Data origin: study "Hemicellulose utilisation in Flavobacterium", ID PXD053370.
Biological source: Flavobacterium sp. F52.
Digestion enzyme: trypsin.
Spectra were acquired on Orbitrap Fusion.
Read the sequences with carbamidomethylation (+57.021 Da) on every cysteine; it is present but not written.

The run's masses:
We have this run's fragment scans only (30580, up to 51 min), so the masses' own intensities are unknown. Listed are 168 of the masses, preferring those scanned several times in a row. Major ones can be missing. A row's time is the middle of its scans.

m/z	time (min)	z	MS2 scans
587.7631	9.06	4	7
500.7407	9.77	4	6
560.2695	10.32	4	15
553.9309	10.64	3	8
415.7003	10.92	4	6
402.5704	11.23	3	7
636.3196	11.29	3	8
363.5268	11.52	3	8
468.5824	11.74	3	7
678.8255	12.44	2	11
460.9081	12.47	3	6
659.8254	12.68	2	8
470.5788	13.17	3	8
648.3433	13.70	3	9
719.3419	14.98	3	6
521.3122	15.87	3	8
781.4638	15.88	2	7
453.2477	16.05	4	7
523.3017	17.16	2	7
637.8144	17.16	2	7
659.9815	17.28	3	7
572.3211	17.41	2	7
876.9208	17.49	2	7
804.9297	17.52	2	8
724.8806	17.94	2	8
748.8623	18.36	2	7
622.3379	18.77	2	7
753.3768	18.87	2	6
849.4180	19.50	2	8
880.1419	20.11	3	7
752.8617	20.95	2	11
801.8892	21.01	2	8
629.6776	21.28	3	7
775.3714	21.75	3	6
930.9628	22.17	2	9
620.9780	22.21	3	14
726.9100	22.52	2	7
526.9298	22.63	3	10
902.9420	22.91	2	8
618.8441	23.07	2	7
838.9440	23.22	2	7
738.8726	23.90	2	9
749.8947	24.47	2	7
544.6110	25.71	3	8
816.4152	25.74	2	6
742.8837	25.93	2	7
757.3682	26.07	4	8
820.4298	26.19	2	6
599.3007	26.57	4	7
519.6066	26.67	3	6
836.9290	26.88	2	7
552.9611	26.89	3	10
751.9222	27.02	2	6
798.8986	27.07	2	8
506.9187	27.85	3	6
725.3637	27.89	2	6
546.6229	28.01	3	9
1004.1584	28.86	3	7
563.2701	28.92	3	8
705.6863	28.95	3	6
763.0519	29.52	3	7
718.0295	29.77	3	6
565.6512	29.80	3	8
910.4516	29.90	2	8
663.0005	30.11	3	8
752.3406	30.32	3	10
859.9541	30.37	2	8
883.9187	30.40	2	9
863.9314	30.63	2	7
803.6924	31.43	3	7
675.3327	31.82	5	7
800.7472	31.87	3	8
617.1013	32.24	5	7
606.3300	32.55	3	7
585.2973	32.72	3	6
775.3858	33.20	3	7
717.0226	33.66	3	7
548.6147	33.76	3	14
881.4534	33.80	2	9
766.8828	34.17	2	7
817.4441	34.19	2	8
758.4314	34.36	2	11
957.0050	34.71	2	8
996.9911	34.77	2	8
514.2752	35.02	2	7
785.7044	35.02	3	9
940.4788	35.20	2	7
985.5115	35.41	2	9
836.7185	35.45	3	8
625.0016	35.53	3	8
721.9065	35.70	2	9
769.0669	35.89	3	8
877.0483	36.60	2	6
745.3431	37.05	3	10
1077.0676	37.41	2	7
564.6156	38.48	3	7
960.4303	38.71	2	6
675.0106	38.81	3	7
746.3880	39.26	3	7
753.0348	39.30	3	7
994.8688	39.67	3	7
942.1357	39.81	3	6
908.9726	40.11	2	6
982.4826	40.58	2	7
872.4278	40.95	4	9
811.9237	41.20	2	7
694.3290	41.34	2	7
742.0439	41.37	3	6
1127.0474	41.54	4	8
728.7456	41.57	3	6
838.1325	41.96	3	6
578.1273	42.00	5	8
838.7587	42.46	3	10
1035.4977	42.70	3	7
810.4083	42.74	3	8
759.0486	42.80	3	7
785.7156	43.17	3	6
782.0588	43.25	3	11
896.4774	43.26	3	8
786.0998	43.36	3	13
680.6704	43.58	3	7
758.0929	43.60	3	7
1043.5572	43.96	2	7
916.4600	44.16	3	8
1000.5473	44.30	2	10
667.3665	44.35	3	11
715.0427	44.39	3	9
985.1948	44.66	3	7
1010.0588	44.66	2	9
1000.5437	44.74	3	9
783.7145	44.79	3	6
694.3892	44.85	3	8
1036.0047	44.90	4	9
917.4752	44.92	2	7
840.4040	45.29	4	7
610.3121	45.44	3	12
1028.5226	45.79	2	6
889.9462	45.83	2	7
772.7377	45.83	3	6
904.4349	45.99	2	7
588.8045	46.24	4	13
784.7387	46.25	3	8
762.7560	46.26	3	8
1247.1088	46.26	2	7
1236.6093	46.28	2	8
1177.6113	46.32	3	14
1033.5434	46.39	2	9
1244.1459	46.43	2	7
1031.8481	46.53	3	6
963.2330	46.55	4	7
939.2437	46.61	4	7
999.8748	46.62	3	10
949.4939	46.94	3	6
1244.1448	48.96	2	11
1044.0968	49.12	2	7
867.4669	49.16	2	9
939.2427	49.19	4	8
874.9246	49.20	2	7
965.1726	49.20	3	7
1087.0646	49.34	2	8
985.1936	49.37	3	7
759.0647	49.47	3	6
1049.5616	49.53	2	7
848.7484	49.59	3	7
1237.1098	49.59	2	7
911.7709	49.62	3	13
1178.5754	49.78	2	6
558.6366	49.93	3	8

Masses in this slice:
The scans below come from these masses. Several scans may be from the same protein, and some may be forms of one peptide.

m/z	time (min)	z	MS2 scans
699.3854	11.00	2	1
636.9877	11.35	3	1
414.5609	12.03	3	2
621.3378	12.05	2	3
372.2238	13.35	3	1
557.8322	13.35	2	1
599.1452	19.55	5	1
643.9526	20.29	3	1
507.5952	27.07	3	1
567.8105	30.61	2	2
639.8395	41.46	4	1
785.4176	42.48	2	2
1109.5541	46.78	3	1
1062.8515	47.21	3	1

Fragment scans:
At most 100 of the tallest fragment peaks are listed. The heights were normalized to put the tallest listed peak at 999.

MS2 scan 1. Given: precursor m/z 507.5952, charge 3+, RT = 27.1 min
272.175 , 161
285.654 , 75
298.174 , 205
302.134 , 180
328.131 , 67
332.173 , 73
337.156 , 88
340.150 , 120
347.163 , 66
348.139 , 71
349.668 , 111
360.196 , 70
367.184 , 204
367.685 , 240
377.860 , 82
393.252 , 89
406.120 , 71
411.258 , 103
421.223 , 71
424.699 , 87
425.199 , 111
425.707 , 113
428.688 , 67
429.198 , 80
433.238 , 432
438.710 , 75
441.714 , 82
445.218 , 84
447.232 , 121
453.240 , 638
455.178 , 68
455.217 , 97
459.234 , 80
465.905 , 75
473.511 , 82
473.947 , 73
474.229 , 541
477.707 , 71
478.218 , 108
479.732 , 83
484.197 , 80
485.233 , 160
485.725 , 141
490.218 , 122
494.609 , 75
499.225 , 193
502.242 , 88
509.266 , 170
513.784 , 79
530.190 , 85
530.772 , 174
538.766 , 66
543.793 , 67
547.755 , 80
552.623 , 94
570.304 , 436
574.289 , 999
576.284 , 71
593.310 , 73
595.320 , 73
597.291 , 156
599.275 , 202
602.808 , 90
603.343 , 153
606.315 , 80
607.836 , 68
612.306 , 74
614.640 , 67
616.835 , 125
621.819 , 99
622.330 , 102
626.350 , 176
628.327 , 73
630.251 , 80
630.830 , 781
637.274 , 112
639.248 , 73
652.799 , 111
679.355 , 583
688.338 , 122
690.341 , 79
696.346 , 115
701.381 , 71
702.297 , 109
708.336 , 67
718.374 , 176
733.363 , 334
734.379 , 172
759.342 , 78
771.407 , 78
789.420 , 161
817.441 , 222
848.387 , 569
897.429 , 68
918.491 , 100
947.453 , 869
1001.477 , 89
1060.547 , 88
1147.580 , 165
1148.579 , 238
Proposed sequence: YPISIVDYHGQTK [almost certain]
Annotated peaks:
433.238,y4+
570.304,y5+
285.654,y5++
733.363,y6+
367.184,y6++
848.387,y7+
424.699,y7++
947.453,y8+
474.229,y8++
1060.547,y9+
530.772,y9++
1147.580,y10+
574.289,y10++
630.830,y11++
679.355,y12++
453.240,y12+++
621.819,y11-H2O++
622.330,y11-NH3++
298.174,int(PIS)
411.258,int(PISI)

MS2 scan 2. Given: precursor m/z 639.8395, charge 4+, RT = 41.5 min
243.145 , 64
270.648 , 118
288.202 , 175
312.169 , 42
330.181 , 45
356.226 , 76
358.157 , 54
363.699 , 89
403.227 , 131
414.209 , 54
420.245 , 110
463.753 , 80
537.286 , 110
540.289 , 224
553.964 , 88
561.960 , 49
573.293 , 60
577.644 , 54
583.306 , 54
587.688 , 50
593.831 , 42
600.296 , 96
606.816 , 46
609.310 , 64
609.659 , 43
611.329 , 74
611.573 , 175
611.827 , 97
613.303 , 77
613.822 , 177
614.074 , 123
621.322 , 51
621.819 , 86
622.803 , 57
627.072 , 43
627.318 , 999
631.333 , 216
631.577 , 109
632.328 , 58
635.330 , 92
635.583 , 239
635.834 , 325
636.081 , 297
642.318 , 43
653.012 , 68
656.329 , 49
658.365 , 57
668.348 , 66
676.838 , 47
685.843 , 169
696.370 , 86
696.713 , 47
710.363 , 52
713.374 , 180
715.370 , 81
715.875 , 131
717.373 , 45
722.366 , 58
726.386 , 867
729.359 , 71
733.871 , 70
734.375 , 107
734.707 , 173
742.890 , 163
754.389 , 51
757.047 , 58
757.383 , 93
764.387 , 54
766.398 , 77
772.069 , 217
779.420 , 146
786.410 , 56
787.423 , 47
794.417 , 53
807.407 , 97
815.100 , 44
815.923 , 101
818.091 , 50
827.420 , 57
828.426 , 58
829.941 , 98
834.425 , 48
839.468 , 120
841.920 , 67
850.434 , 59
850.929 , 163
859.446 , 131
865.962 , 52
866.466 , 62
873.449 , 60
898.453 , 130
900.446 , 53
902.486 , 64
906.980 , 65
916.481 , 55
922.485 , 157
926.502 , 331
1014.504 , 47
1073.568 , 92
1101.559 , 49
Proposed sequence: NKLDELNATKDQLFSIVSHDLR [almost certain]
Annotated peaks:
288.202,y2+
403.227,y3+
540.289,y4+
270.648,y4++
627.318,y5+
726.386,y6+
363.699,y6++
839.468,y7+
420.245,y7++
926.502,y8+
463.753,y8++
1073.568,y9+
537.286,y9++
593.831,y10++
715.370,y12++
779.420,y13++
829.941,y14++
922.485,y16++
653.012,y17+++
734.375,y19+++
772.069,y20+++
611.329,y21++++
243.145,b2+
356.226,b3+
600.296,b5+
713.374,b6+
827.420,b7+
414.209,b7++
898.453,b8+
621.819,b11++
685.843,b12++
815.923,b14++
859.446,b15++
573.293,b15+++
757.047,b20+++
609.310,y5-H2O+
613.303,b11-NH3++
676.838,b12-H2O++
733.871,b13-NH3++
807.407,b14-NH3++
850.434,b15-H2O++
850.929,b15-NH3++
906.980,b16-H2O++
635.330,parent-H2O++++
635.583,parent-NH3++++
358.157,int(LDE)
635.834,parent-NH3++++ isotope
636.081,parent-NH3++++ 2nd isotope
715.875,y12++ isotope
734.707,y19+++ isotope
757.383,b20+++ isotope
828.426,b7+ isotope

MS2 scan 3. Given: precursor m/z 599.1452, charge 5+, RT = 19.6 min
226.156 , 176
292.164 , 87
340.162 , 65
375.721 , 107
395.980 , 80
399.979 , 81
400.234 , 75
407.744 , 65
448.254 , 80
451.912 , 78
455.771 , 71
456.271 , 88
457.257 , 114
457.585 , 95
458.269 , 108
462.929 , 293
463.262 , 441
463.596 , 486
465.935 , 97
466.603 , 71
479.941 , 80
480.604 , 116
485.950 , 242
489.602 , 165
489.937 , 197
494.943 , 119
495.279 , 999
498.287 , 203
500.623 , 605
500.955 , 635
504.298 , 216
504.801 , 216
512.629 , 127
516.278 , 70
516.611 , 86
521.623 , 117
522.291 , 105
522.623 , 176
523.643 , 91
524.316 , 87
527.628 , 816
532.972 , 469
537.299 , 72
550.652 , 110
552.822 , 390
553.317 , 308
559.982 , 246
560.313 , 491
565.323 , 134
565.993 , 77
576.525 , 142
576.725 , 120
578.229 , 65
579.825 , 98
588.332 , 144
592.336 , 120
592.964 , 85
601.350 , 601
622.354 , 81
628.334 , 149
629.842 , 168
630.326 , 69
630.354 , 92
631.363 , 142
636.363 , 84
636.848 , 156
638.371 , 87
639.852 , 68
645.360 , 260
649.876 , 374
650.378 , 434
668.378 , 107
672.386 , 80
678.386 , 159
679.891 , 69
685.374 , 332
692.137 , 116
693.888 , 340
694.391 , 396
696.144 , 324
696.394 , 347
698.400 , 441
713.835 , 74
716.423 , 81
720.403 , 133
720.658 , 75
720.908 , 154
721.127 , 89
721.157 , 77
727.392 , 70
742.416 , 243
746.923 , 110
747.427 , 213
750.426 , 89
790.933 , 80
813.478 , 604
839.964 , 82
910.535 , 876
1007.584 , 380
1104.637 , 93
Proposed sequence: LPPKPKEEIKPNQPPPPPPPPKVDQVK [highly likely]
Annotated peaks:
588.332,y5+
716.423,y6+
813.478,y7+
910.535,y8+
455.771,y8++
1007.584,y9+
504.298,y9++
1104.637,y10+
552.822,y10++
601.350,y11++
649.876,y12++
698.400,y13++
465.935,y13+++
746.923,y14++
498.287,y14+++
576.525,y26^5
750.426,b13++
500.623,b13+++
532.972,b14+++
565.323,b15+++
592.336,y11-H2O++
292.164,int(PPP)
340.162,int(PNQ)
537.299,int(PPKVD)
500.955,b13+++ isotope
504.801,y9++ isotope
576.725,y26^5 isotope
650.378,y12++ isotope

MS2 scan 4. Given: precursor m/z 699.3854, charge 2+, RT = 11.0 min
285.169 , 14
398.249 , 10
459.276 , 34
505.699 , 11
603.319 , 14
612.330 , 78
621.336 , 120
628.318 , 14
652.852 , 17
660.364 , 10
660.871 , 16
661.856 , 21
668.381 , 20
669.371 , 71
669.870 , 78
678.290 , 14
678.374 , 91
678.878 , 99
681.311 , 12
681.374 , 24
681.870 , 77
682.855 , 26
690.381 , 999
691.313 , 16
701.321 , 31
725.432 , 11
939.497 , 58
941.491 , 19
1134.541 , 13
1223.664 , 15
Proposed sequence: RLQGQGIADQRR [highly likely]
Protein: Band 7 protein (NU08_0602, A0A444W2B4, Flavobacterium anhuiense)
Annotated peaks:
459.276,y3+
621.336,y11++
398.249,b3+
939.497,b9+
1223.664,b11+
612.330,b11++
628.318,y5-NH3+
690.381,parent-H2O++

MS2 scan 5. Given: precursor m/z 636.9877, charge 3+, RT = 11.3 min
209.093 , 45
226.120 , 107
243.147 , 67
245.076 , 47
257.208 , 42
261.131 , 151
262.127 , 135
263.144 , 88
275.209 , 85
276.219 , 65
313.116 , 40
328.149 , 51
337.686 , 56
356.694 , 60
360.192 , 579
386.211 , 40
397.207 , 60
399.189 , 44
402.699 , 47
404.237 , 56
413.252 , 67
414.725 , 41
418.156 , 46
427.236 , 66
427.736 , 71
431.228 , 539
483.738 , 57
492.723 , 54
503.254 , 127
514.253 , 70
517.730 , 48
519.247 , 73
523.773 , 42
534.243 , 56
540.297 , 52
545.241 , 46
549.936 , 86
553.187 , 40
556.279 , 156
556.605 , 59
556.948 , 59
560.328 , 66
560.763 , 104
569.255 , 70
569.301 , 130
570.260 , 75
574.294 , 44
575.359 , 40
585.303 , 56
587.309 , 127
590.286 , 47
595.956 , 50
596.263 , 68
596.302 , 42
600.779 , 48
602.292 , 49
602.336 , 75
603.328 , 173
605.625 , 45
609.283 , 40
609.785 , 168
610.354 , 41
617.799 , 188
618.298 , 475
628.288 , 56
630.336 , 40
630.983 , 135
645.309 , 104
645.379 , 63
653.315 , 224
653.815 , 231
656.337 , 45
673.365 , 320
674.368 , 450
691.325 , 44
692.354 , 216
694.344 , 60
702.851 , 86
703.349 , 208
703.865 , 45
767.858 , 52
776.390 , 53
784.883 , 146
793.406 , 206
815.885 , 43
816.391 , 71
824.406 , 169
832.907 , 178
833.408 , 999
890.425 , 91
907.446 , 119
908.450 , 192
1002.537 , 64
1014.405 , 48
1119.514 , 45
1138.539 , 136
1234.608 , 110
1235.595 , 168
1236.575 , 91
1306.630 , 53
Proposed sequence: unassigned

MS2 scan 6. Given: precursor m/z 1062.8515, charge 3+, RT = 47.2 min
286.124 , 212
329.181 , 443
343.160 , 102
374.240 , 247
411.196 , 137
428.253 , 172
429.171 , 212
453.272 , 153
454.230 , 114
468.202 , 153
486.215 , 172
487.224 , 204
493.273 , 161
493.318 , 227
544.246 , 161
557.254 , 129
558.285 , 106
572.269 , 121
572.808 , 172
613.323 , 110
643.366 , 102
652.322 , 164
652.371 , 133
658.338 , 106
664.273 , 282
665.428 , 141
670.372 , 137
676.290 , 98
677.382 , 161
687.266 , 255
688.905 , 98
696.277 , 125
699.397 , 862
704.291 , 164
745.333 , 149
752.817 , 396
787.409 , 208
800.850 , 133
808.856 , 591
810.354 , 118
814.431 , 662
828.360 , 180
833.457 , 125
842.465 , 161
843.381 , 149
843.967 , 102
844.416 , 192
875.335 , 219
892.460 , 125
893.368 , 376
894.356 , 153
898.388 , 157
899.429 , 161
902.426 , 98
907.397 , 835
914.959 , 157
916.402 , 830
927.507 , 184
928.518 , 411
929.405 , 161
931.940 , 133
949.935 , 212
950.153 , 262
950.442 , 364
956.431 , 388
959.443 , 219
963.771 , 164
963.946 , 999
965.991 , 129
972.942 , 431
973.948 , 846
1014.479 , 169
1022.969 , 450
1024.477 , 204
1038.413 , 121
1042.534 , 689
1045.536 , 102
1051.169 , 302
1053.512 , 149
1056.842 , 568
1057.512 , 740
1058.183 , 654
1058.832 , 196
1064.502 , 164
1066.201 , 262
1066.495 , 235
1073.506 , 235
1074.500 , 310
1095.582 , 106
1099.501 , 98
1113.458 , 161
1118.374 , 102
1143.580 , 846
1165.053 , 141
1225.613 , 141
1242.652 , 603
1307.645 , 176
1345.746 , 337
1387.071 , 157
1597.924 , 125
Proposed sequence: ELNEAM[Oxidation]STYGYDIINTLVTDIDPDIQVK [highly likely]
Protein: Band 7 protein (NU08_0602, A0A444W2B4, Flavobacterium anhuiense)
Annotated peaks:
374.240,y3+
699.397,y6+
814.431,y7+
927.507,y8+
1042.534,y9+
1143.580,y10+
1242.652,y11+
842.465,y15++
486.215,b4+
557.254,b5+
704.291,b6+
1225.613,y11-NH3+
613.323,y11-NH3++
833.457,y15-H2O++
468.202,b4-H2O+
687.266,b6-NH3+
875.335,b8-NH3+
1038.413,b9-NH3+
329.181,a3+
676.290,a6+
1056.842,parent-H2O+++
454.230,int(PDIQ)

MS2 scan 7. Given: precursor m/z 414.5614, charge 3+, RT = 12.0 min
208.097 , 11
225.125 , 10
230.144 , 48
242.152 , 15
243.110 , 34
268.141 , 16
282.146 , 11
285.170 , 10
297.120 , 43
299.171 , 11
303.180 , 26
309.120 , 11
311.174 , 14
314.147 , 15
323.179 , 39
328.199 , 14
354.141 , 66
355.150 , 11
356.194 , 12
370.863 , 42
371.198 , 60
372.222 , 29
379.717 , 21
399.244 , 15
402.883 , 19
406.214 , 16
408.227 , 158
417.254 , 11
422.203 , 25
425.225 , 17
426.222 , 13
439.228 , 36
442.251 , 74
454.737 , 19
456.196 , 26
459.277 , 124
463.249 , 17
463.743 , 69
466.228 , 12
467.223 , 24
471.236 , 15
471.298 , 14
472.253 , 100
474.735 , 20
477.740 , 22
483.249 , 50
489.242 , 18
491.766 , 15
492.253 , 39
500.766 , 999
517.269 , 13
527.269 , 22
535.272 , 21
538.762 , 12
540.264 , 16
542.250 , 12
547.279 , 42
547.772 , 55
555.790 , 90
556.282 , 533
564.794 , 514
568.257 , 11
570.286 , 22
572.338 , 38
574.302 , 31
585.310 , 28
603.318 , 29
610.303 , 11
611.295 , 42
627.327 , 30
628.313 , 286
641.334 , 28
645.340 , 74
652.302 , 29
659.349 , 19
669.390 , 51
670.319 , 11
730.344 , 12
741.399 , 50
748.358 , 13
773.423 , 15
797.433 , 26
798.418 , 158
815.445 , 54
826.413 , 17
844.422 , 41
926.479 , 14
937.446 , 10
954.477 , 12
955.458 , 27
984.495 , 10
Proposed sequence: LQGQGIADQRR [almost certain]
Protein: Band 7 protein (NU08_0602, A0A444W2B4, Flavobacterium anhuiense)
Annotated peaks:
459.277,y3+
230.144,y3++
574.302,y4+
645.340,y5+
323.179,y5++
379.717,y6++
815.445,y7+
408.227,y7++
472.253,y8++
500.766,y9++
564.794,y10++
242.152,b2+
299.171,b3+
442.251,y3-NH3+
627.327,y5-H2O+
628.313,y5-NH3+
741.399,y6-NH3+
371.198,y6-NH3++
797.433,y7-H2O+
798.418,y7-NH3+
926.479,y8-NH3+
463.249,y8-H2O++
463.743,y8-NH3++
491.766,y9-H2O++
492.253,y9-NH3++
555.790,y10-H2O++
556.282,y10-NH3++
225.125,b2-NH3+
282.146,b3-NH3+
467.223,b5-NH3+
243.110,int(GQG)
314.147,int(QGQ)
356.194,int(GQGI)

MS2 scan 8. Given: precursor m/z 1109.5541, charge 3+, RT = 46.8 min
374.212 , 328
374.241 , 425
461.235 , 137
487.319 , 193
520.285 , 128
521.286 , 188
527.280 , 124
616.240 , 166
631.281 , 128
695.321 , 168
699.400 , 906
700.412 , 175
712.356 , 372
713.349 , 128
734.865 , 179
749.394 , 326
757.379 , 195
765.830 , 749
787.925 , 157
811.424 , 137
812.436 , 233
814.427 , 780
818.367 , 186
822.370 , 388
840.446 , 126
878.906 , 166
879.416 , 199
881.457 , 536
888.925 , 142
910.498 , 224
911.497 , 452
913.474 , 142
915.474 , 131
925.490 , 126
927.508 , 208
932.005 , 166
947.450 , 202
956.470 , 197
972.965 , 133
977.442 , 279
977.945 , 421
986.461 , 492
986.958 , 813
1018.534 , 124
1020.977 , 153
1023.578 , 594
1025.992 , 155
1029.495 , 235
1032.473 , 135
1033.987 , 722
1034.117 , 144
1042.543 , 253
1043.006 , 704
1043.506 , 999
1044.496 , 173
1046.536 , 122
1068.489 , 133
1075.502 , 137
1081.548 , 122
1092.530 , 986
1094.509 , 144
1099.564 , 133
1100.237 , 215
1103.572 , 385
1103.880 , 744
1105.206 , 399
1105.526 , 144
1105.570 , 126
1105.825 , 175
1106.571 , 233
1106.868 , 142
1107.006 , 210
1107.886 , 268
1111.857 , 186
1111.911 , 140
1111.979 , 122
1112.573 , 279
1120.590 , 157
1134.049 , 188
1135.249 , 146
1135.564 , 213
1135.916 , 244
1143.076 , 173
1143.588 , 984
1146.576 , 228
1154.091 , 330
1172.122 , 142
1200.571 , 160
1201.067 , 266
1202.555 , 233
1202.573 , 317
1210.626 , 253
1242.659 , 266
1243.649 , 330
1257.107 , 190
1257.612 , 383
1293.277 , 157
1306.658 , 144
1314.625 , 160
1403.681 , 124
Against scan 6, this peptide measures about 140.11 Da heavier. The peaks in common include scan 6's y3+, y6+, y7+, y8+, y9+, y10+ and y11+.
Proposed sequence: RELNEAMSTYGYDIINTLVTDIDPDIQVK [almost certain]
Protein: Band 7 protein (NU08_0602, A0A444W2B4, Flavobacterium anhuiense)
Annotated peaks:
374.241,y3+
487.319,y4+
699.400,y6+
814.427,y7+
927.508,y8+
1042.543,y9+
1143.588,y10+
1242.659,y11+
713.349,b6+
1032.473,b9+
765.830,b13++
822.370,b14++
878.906,b15++
986.461,b17++
1043.006,b18++
1092.530,b19++
1143.076,b20++
1200.571,b21++
1257.107,b22++
1314.625,b23++
910.498,y8-NH3+
977.442,b17-H2O++
977.945,b17-NH3++
1033.987,b18-H2O++
1134.049,b20-H2O++
1103.880,parent-NH3+++
986.958,b17++ isotope
1043.506,b18++ isotope
1201.067,b21++ isotope
1257.612,b22++ isotope

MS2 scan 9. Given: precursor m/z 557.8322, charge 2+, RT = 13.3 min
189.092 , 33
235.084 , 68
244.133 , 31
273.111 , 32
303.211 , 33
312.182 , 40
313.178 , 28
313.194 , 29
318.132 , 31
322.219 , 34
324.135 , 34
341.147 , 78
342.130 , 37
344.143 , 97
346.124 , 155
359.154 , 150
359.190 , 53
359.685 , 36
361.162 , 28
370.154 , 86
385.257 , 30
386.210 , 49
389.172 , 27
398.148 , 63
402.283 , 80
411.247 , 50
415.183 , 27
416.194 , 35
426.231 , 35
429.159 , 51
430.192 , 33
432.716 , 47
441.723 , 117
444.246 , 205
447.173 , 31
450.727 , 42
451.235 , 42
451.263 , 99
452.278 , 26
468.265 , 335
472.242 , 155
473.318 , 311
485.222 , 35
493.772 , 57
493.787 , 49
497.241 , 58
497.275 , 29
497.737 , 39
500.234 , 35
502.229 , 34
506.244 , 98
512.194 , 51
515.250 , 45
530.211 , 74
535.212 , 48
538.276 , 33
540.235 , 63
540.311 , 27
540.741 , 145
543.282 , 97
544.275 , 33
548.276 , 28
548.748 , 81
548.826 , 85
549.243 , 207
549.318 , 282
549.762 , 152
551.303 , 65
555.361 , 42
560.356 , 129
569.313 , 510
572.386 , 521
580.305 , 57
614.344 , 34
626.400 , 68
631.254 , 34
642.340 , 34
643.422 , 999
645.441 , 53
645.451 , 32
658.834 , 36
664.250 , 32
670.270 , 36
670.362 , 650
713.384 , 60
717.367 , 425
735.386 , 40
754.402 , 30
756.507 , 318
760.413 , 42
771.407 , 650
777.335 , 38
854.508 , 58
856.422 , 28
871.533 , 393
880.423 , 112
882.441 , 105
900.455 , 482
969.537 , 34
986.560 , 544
Proposed sequence: KDDIAVAVKR [almost certain]
Protein: Band 7 protein (NU08_0602, A0A444W2B4, Flavobacterium anhuiense)
Annotated peaks:
303.211,y2+
402.283,y3+
473.318,y4+
572.386,y5+
643.422,y6+
322.219,y6++
756.507,y7+
871.533,y8+
986.560,y9+
493.787,y9++
244.133,b2+
359.154,b3+
472.242,b4+
543.282,b5+
642.340,b6+
713.384,b7+
385.257,y3-NH3+
555.361,y5-NH3+
626.400,y6-NH3+
854.508,y8-NH3+
969.537,y9-NH3+
341.147,b3-H2O+
342.130,b3-NH3+
444.246,a4+
548.826,parent-H2O++
549.318,parent-NH3++
344.143,int(DDI)
415.183,int(DDIA)

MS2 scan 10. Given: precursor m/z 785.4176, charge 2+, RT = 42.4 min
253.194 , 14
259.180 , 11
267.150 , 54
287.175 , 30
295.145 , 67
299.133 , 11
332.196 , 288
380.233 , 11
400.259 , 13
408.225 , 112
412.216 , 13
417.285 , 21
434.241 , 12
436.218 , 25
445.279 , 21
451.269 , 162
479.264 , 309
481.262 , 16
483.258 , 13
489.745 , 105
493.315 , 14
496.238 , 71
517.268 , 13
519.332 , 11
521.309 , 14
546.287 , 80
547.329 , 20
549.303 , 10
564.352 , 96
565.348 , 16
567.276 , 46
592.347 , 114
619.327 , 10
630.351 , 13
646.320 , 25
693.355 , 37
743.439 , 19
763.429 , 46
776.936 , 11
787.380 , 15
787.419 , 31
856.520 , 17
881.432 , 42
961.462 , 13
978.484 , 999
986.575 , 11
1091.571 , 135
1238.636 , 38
Proposed sequence: AIFFLPSNLAYGEK [almost certain]
Annotated peaks:
496.238,y4+
567.276,y5+
881.432,y8+
978.484,y9+
489.745,y9++
1091.571,y10+
546.287,y10++
1238.636,y11+
693.355,y12++
332.196,b3+
479.264,b4+
592.347,b5+
961.462,y9-NH3+
451.269,a4+
564.352,a5+
267.150,int(FF-CO)
295.145,int(FF)
299.133,int(PSN)
408.225,int(IFF)
412.216,int(LPSN)
521.309,int(IFFL)
646.320,int(PSNLAY)

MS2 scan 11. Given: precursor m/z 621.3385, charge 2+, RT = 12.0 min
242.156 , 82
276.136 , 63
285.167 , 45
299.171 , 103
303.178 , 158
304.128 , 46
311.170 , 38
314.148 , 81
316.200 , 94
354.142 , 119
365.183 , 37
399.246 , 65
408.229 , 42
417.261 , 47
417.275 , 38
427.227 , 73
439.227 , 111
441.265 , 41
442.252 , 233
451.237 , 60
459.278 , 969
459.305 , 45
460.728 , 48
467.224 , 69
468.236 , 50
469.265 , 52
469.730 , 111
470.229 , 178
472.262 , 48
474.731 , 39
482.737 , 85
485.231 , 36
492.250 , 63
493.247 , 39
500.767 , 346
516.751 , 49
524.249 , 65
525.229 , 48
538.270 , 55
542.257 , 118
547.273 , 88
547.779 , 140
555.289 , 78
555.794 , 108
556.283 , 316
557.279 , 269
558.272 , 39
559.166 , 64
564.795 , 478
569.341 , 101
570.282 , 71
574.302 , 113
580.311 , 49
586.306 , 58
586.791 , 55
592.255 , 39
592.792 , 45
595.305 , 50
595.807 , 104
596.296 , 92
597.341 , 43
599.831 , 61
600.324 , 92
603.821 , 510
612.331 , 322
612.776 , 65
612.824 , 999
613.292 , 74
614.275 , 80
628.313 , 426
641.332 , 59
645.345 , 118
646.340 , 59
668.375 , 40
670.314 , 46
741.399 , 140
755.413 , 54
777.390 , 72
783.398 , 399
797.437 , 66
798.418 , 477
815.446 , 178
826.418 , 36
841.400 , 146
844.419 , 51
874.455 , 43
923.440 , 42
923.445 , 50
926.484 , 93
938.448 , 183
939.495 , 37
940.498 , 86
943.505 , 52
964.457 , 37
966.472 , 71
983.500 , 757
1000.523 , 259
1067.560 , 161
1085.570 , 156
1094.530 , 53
The same neutral mass as scan 7, at another charge and at about the same time. Recurring here: that scan's y3+, y4+, y5+, y7+, y7++, y8++, y9++ and y10++.
Proposed sequence: LQGQGIADQRR [almost certain]
Protein: Band 7 protein (NU08_0602, A0A444W2B4, Flavobacterium anhuiense)
Annotated peaks:
459.278,y3+
574.302,y4+
645.345,y5+
815.446,y7+
408.229,y7++
943.505,y8+
472.262,y8++
1000.523,y9+
500.767,y9++
564.795,y10++
299.171,b3+
427.227,b4+
597.341,b6+
668.375,b7+
783.398,b8+
1067.560,b10+
441.265,y3-H2O+
442.252,y3-NH3+
557.279,y4-NH3+
628.313,y5-NH3+
741.399,y6-NH3+
797.437,y7-H2O+
798.418,y7-NH3+
926.484,y8-NH3+
983.500,y9-NH3+
492.250,y9-NH3++
555.794,y10-H2O++
556.283,y10-NH3++
467.224,b5-NH3+
580.311,b6-NH3+
569.341,a6+
612.331,parent-H2O++
612.824,parent-NH3++
285.167,int(QR)
314.148,int(QGQ)

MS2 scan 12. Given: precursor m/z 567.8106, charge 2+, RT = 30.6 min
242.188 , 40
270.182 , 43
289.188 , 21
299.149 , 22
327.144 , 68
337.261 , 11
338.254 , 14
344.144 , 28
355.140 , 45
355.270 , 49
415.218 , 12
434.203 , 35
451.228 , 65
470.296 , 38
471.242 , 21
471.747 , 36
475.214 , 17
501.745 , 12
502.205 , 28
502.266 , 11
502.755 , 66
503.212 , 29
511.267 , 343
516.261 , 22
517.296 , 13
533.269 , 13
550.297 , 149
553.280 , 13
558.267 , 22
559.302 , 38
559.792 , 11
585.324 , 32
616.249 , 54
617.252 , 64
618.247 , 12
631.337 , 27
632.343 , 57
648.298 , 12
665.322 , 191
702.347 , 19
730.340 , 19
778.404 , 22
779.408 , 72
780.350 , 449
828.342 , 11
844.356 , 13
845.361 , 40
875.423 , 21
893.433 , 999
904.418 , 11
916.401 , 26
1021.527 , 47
Proposed sequence: LKLDDVFER [almost certain]
Protein: Band 7 protein (NU08_0602, A0A444W2B4, Flavobacterium anhuiense)
Annotated peaks:
451.228,y3+
550.297,y4+
665.322,y5+
780.350,y6+
893.433,y7+
1021.527,y8+
511.267,y8++
242.188,b2+
355.270,b3+
470.296,b4+
585.324,b5+
434.203,y3-NH3+
533.269,y4-NH3+
648.298,y5-NH3+
875.423,y7-H2O+
502.266,y8-H2O++
502.755,y8-NH3++
337.261,b3-H2O+
471.747,b8-H2O++
344.144,int(LDD)

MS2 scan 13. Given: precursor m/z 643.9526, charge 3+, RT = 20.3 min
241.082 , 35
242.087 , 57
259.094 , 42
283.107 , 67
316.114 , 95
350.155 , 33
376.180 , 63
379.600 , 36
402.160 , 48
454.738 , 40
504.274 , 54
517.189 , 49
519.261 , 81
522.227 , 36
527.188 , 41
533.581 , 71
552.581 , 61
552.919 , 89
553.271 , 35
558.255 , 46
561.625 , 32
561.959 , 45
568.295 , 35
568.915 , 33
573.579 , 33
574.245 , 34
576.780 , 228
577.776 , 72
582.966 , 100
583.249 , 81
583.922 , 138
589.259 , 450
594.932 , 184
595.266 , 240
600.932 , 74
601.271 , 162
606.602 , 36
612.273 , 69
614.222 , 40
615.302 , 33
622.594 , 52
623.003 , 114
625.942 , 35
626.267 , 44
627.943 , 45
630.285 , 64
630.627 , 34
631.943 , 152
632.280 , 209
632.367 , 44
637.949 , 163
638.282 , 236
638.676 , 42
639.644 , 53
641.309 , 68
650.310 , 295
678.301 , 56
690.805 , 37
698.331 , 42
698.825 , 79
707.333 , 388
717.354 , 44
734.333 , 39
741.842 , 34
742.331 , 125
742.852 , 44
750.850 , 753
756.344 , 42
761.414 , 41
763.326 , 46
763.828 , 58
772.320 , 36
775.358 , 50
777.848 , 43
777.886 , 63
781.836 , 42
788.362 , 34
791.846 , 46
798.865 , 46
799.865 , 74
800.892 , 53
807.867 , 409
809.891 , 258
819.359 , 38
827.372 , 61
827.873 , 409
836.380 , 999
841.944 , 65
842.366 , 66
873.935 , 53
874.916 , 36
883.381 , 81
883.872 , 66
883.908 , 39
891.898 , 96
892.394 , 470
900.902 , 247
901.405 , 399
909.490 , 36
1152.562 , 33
Proposed sequence: [Acetyl]-SEGNSNFDEFEKKNDK [almost certain]
Annotated peaks:
376.180,y3+
504.274,y4+
632.367,y5+
761.414,y6+
454.738,y7++
519.261,y8++
1152.562,y9+
576.780,y9++
650.310,y10++
707.333,y11++
750.850,y12++
807.867,y13++
836.380,y14++
900.902,y15++
600.932,y15+++
259.094,b2+
316.114,b3+
517.189,b5+
777.848,b13++
641.309,y10-H2O++
698.331,y11-H2O++
698.825,y11-NH3++
741.842,y12-H2O++
742.331,y12-NH3++
798.865,y13-H2O++
827.372,y14-H2O++
827.873,y14-NH3++
891.898,y15-H2O++
892.394,y15-NH3++
241.082,b2-H2O+
883.381,b15-H2O++
883.872,b15-NH3++
637.949,parent-H2O+++
638.282,parent-NH3+++
901.405,y15++ isotope

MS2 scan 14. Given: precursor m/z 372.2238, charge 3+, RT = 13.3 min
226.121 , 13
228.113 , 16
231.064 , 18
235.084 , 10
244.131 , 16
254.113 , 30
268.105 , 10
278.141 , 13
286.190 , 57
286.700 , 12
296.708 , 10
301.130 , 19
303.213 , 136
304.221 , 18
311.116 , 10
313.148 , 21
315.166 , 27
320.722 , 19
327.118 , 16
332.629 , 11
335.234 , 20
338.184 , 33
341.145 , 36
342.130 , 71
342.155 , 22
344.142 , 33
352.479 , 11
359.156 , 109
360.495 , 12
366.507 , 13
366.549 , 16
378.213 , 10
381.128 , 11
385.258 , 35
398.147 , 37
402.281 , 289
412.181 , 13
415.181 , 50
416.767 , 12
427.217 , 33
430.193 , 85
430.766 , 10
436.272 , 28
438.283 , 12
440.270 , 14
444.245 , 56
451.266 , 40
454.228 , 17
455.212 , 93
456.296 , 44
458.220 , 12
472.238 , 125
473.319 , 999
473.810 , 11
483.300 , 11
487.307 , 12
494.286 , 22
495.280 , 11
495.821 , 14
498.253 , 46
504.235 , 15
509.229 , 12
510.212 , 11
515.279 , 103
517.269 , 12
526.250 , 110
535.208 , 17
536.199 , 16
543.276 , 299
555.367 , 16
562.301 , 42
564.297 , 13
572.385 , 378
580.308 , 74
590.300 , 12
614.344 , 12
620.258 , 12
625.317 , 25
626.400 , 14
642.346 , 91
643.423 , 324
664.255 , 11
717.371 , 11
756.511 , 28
The same neutral mass as scan 9, in a different charge state and at about the same time. Recurring here: scan 9's b5+, b6+, y2+, y3+, y4+, y5+, y6+ and y7+.
Proposed sequence: KDDIAVAVKR [almost certain]
Protein: Band 7 protein (NU08_0602, A0A444W2B4, Flavobacterium anhuiense)
Annotated peaks:
303.213,y2+
402.281,y3+
473.319,y4+
572.385,y5+
286.700,y5++
643.423,y6+
756.511,y7+
436.272,y8++
244.131,b2+
359.156,b3+
472.238,b4+
543.276,b5+
642.346,b6+
286.190,y2-NH3+
385.258,y3-NH3+
456.296,y4-NH3+
555.367,y5-NH3+
626.400,y6-NH3+
226.121,b2-H2O+
341.145,b3-H2O+
342.130,b3-NH3+
454.228,b4-H2O+
455.212,b4-NH3+
228.113,b4-NH3++
526.250,b5-NH3+
625.317,b6-NH3+
444.245,a4+
515.279,a5+
366.549,parent-NH3+++
344.142,int(DDI)
415.181,int(DDIA)

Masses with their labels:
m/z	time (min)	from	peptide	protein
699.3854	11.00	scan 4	RLQGQGIADQRR	Band 7 protein (A0A444W2B4)
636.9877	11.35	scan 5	unlabelled	-
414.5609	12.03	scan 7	LQGQGIADQRR	Band 7 protein (A0A444W2B4)
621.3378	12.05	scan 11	LQGQGIADQRR	Band 7 protein (A0A444W2B4)
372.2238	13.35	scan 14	KDDIAVAVKR	Band 7 protein (A0A444W2B4)
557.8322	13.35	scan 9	KDDIAVAVKR	Band 7 protein (A0A444W2B4)
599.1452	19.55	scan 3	LPPKPKEEIKPNQPPPPPPPPKVDQVK	-
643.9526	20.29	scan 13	[Acetyl]-SEGNSNFDEFEKKNDK	-
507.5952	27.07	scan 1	YPISIVDYHGQTK	-
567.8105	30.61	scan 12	LKLDDVFER	Band 7 protein (A0A444W2B4)
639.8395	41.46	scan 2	NKLDELNATKDQLFSIVSHDLR	-
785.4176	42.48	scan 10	AIFFLPSNLAYGEK	-
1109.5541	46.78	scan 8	RELNEAMSTYGYDIINTLVTDIDPDIQVK	Band 7 protein (A0A444W2B4)
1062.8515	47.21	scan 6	ELNEAM[Oxidation]STYGYDIINTLVTDIDPDIQVK	Band 7 protein (A0A444W2B4)

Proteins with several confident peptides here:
- Scans 4, 6, 7, 8, 9, 11, 12 and 14: 6 peptides of Band 7 protein (NU08_0602, A0A444W2B4, Flavobacterium anhuiense). These scans cover residues 124-170 and 209-220 of its 327 residues.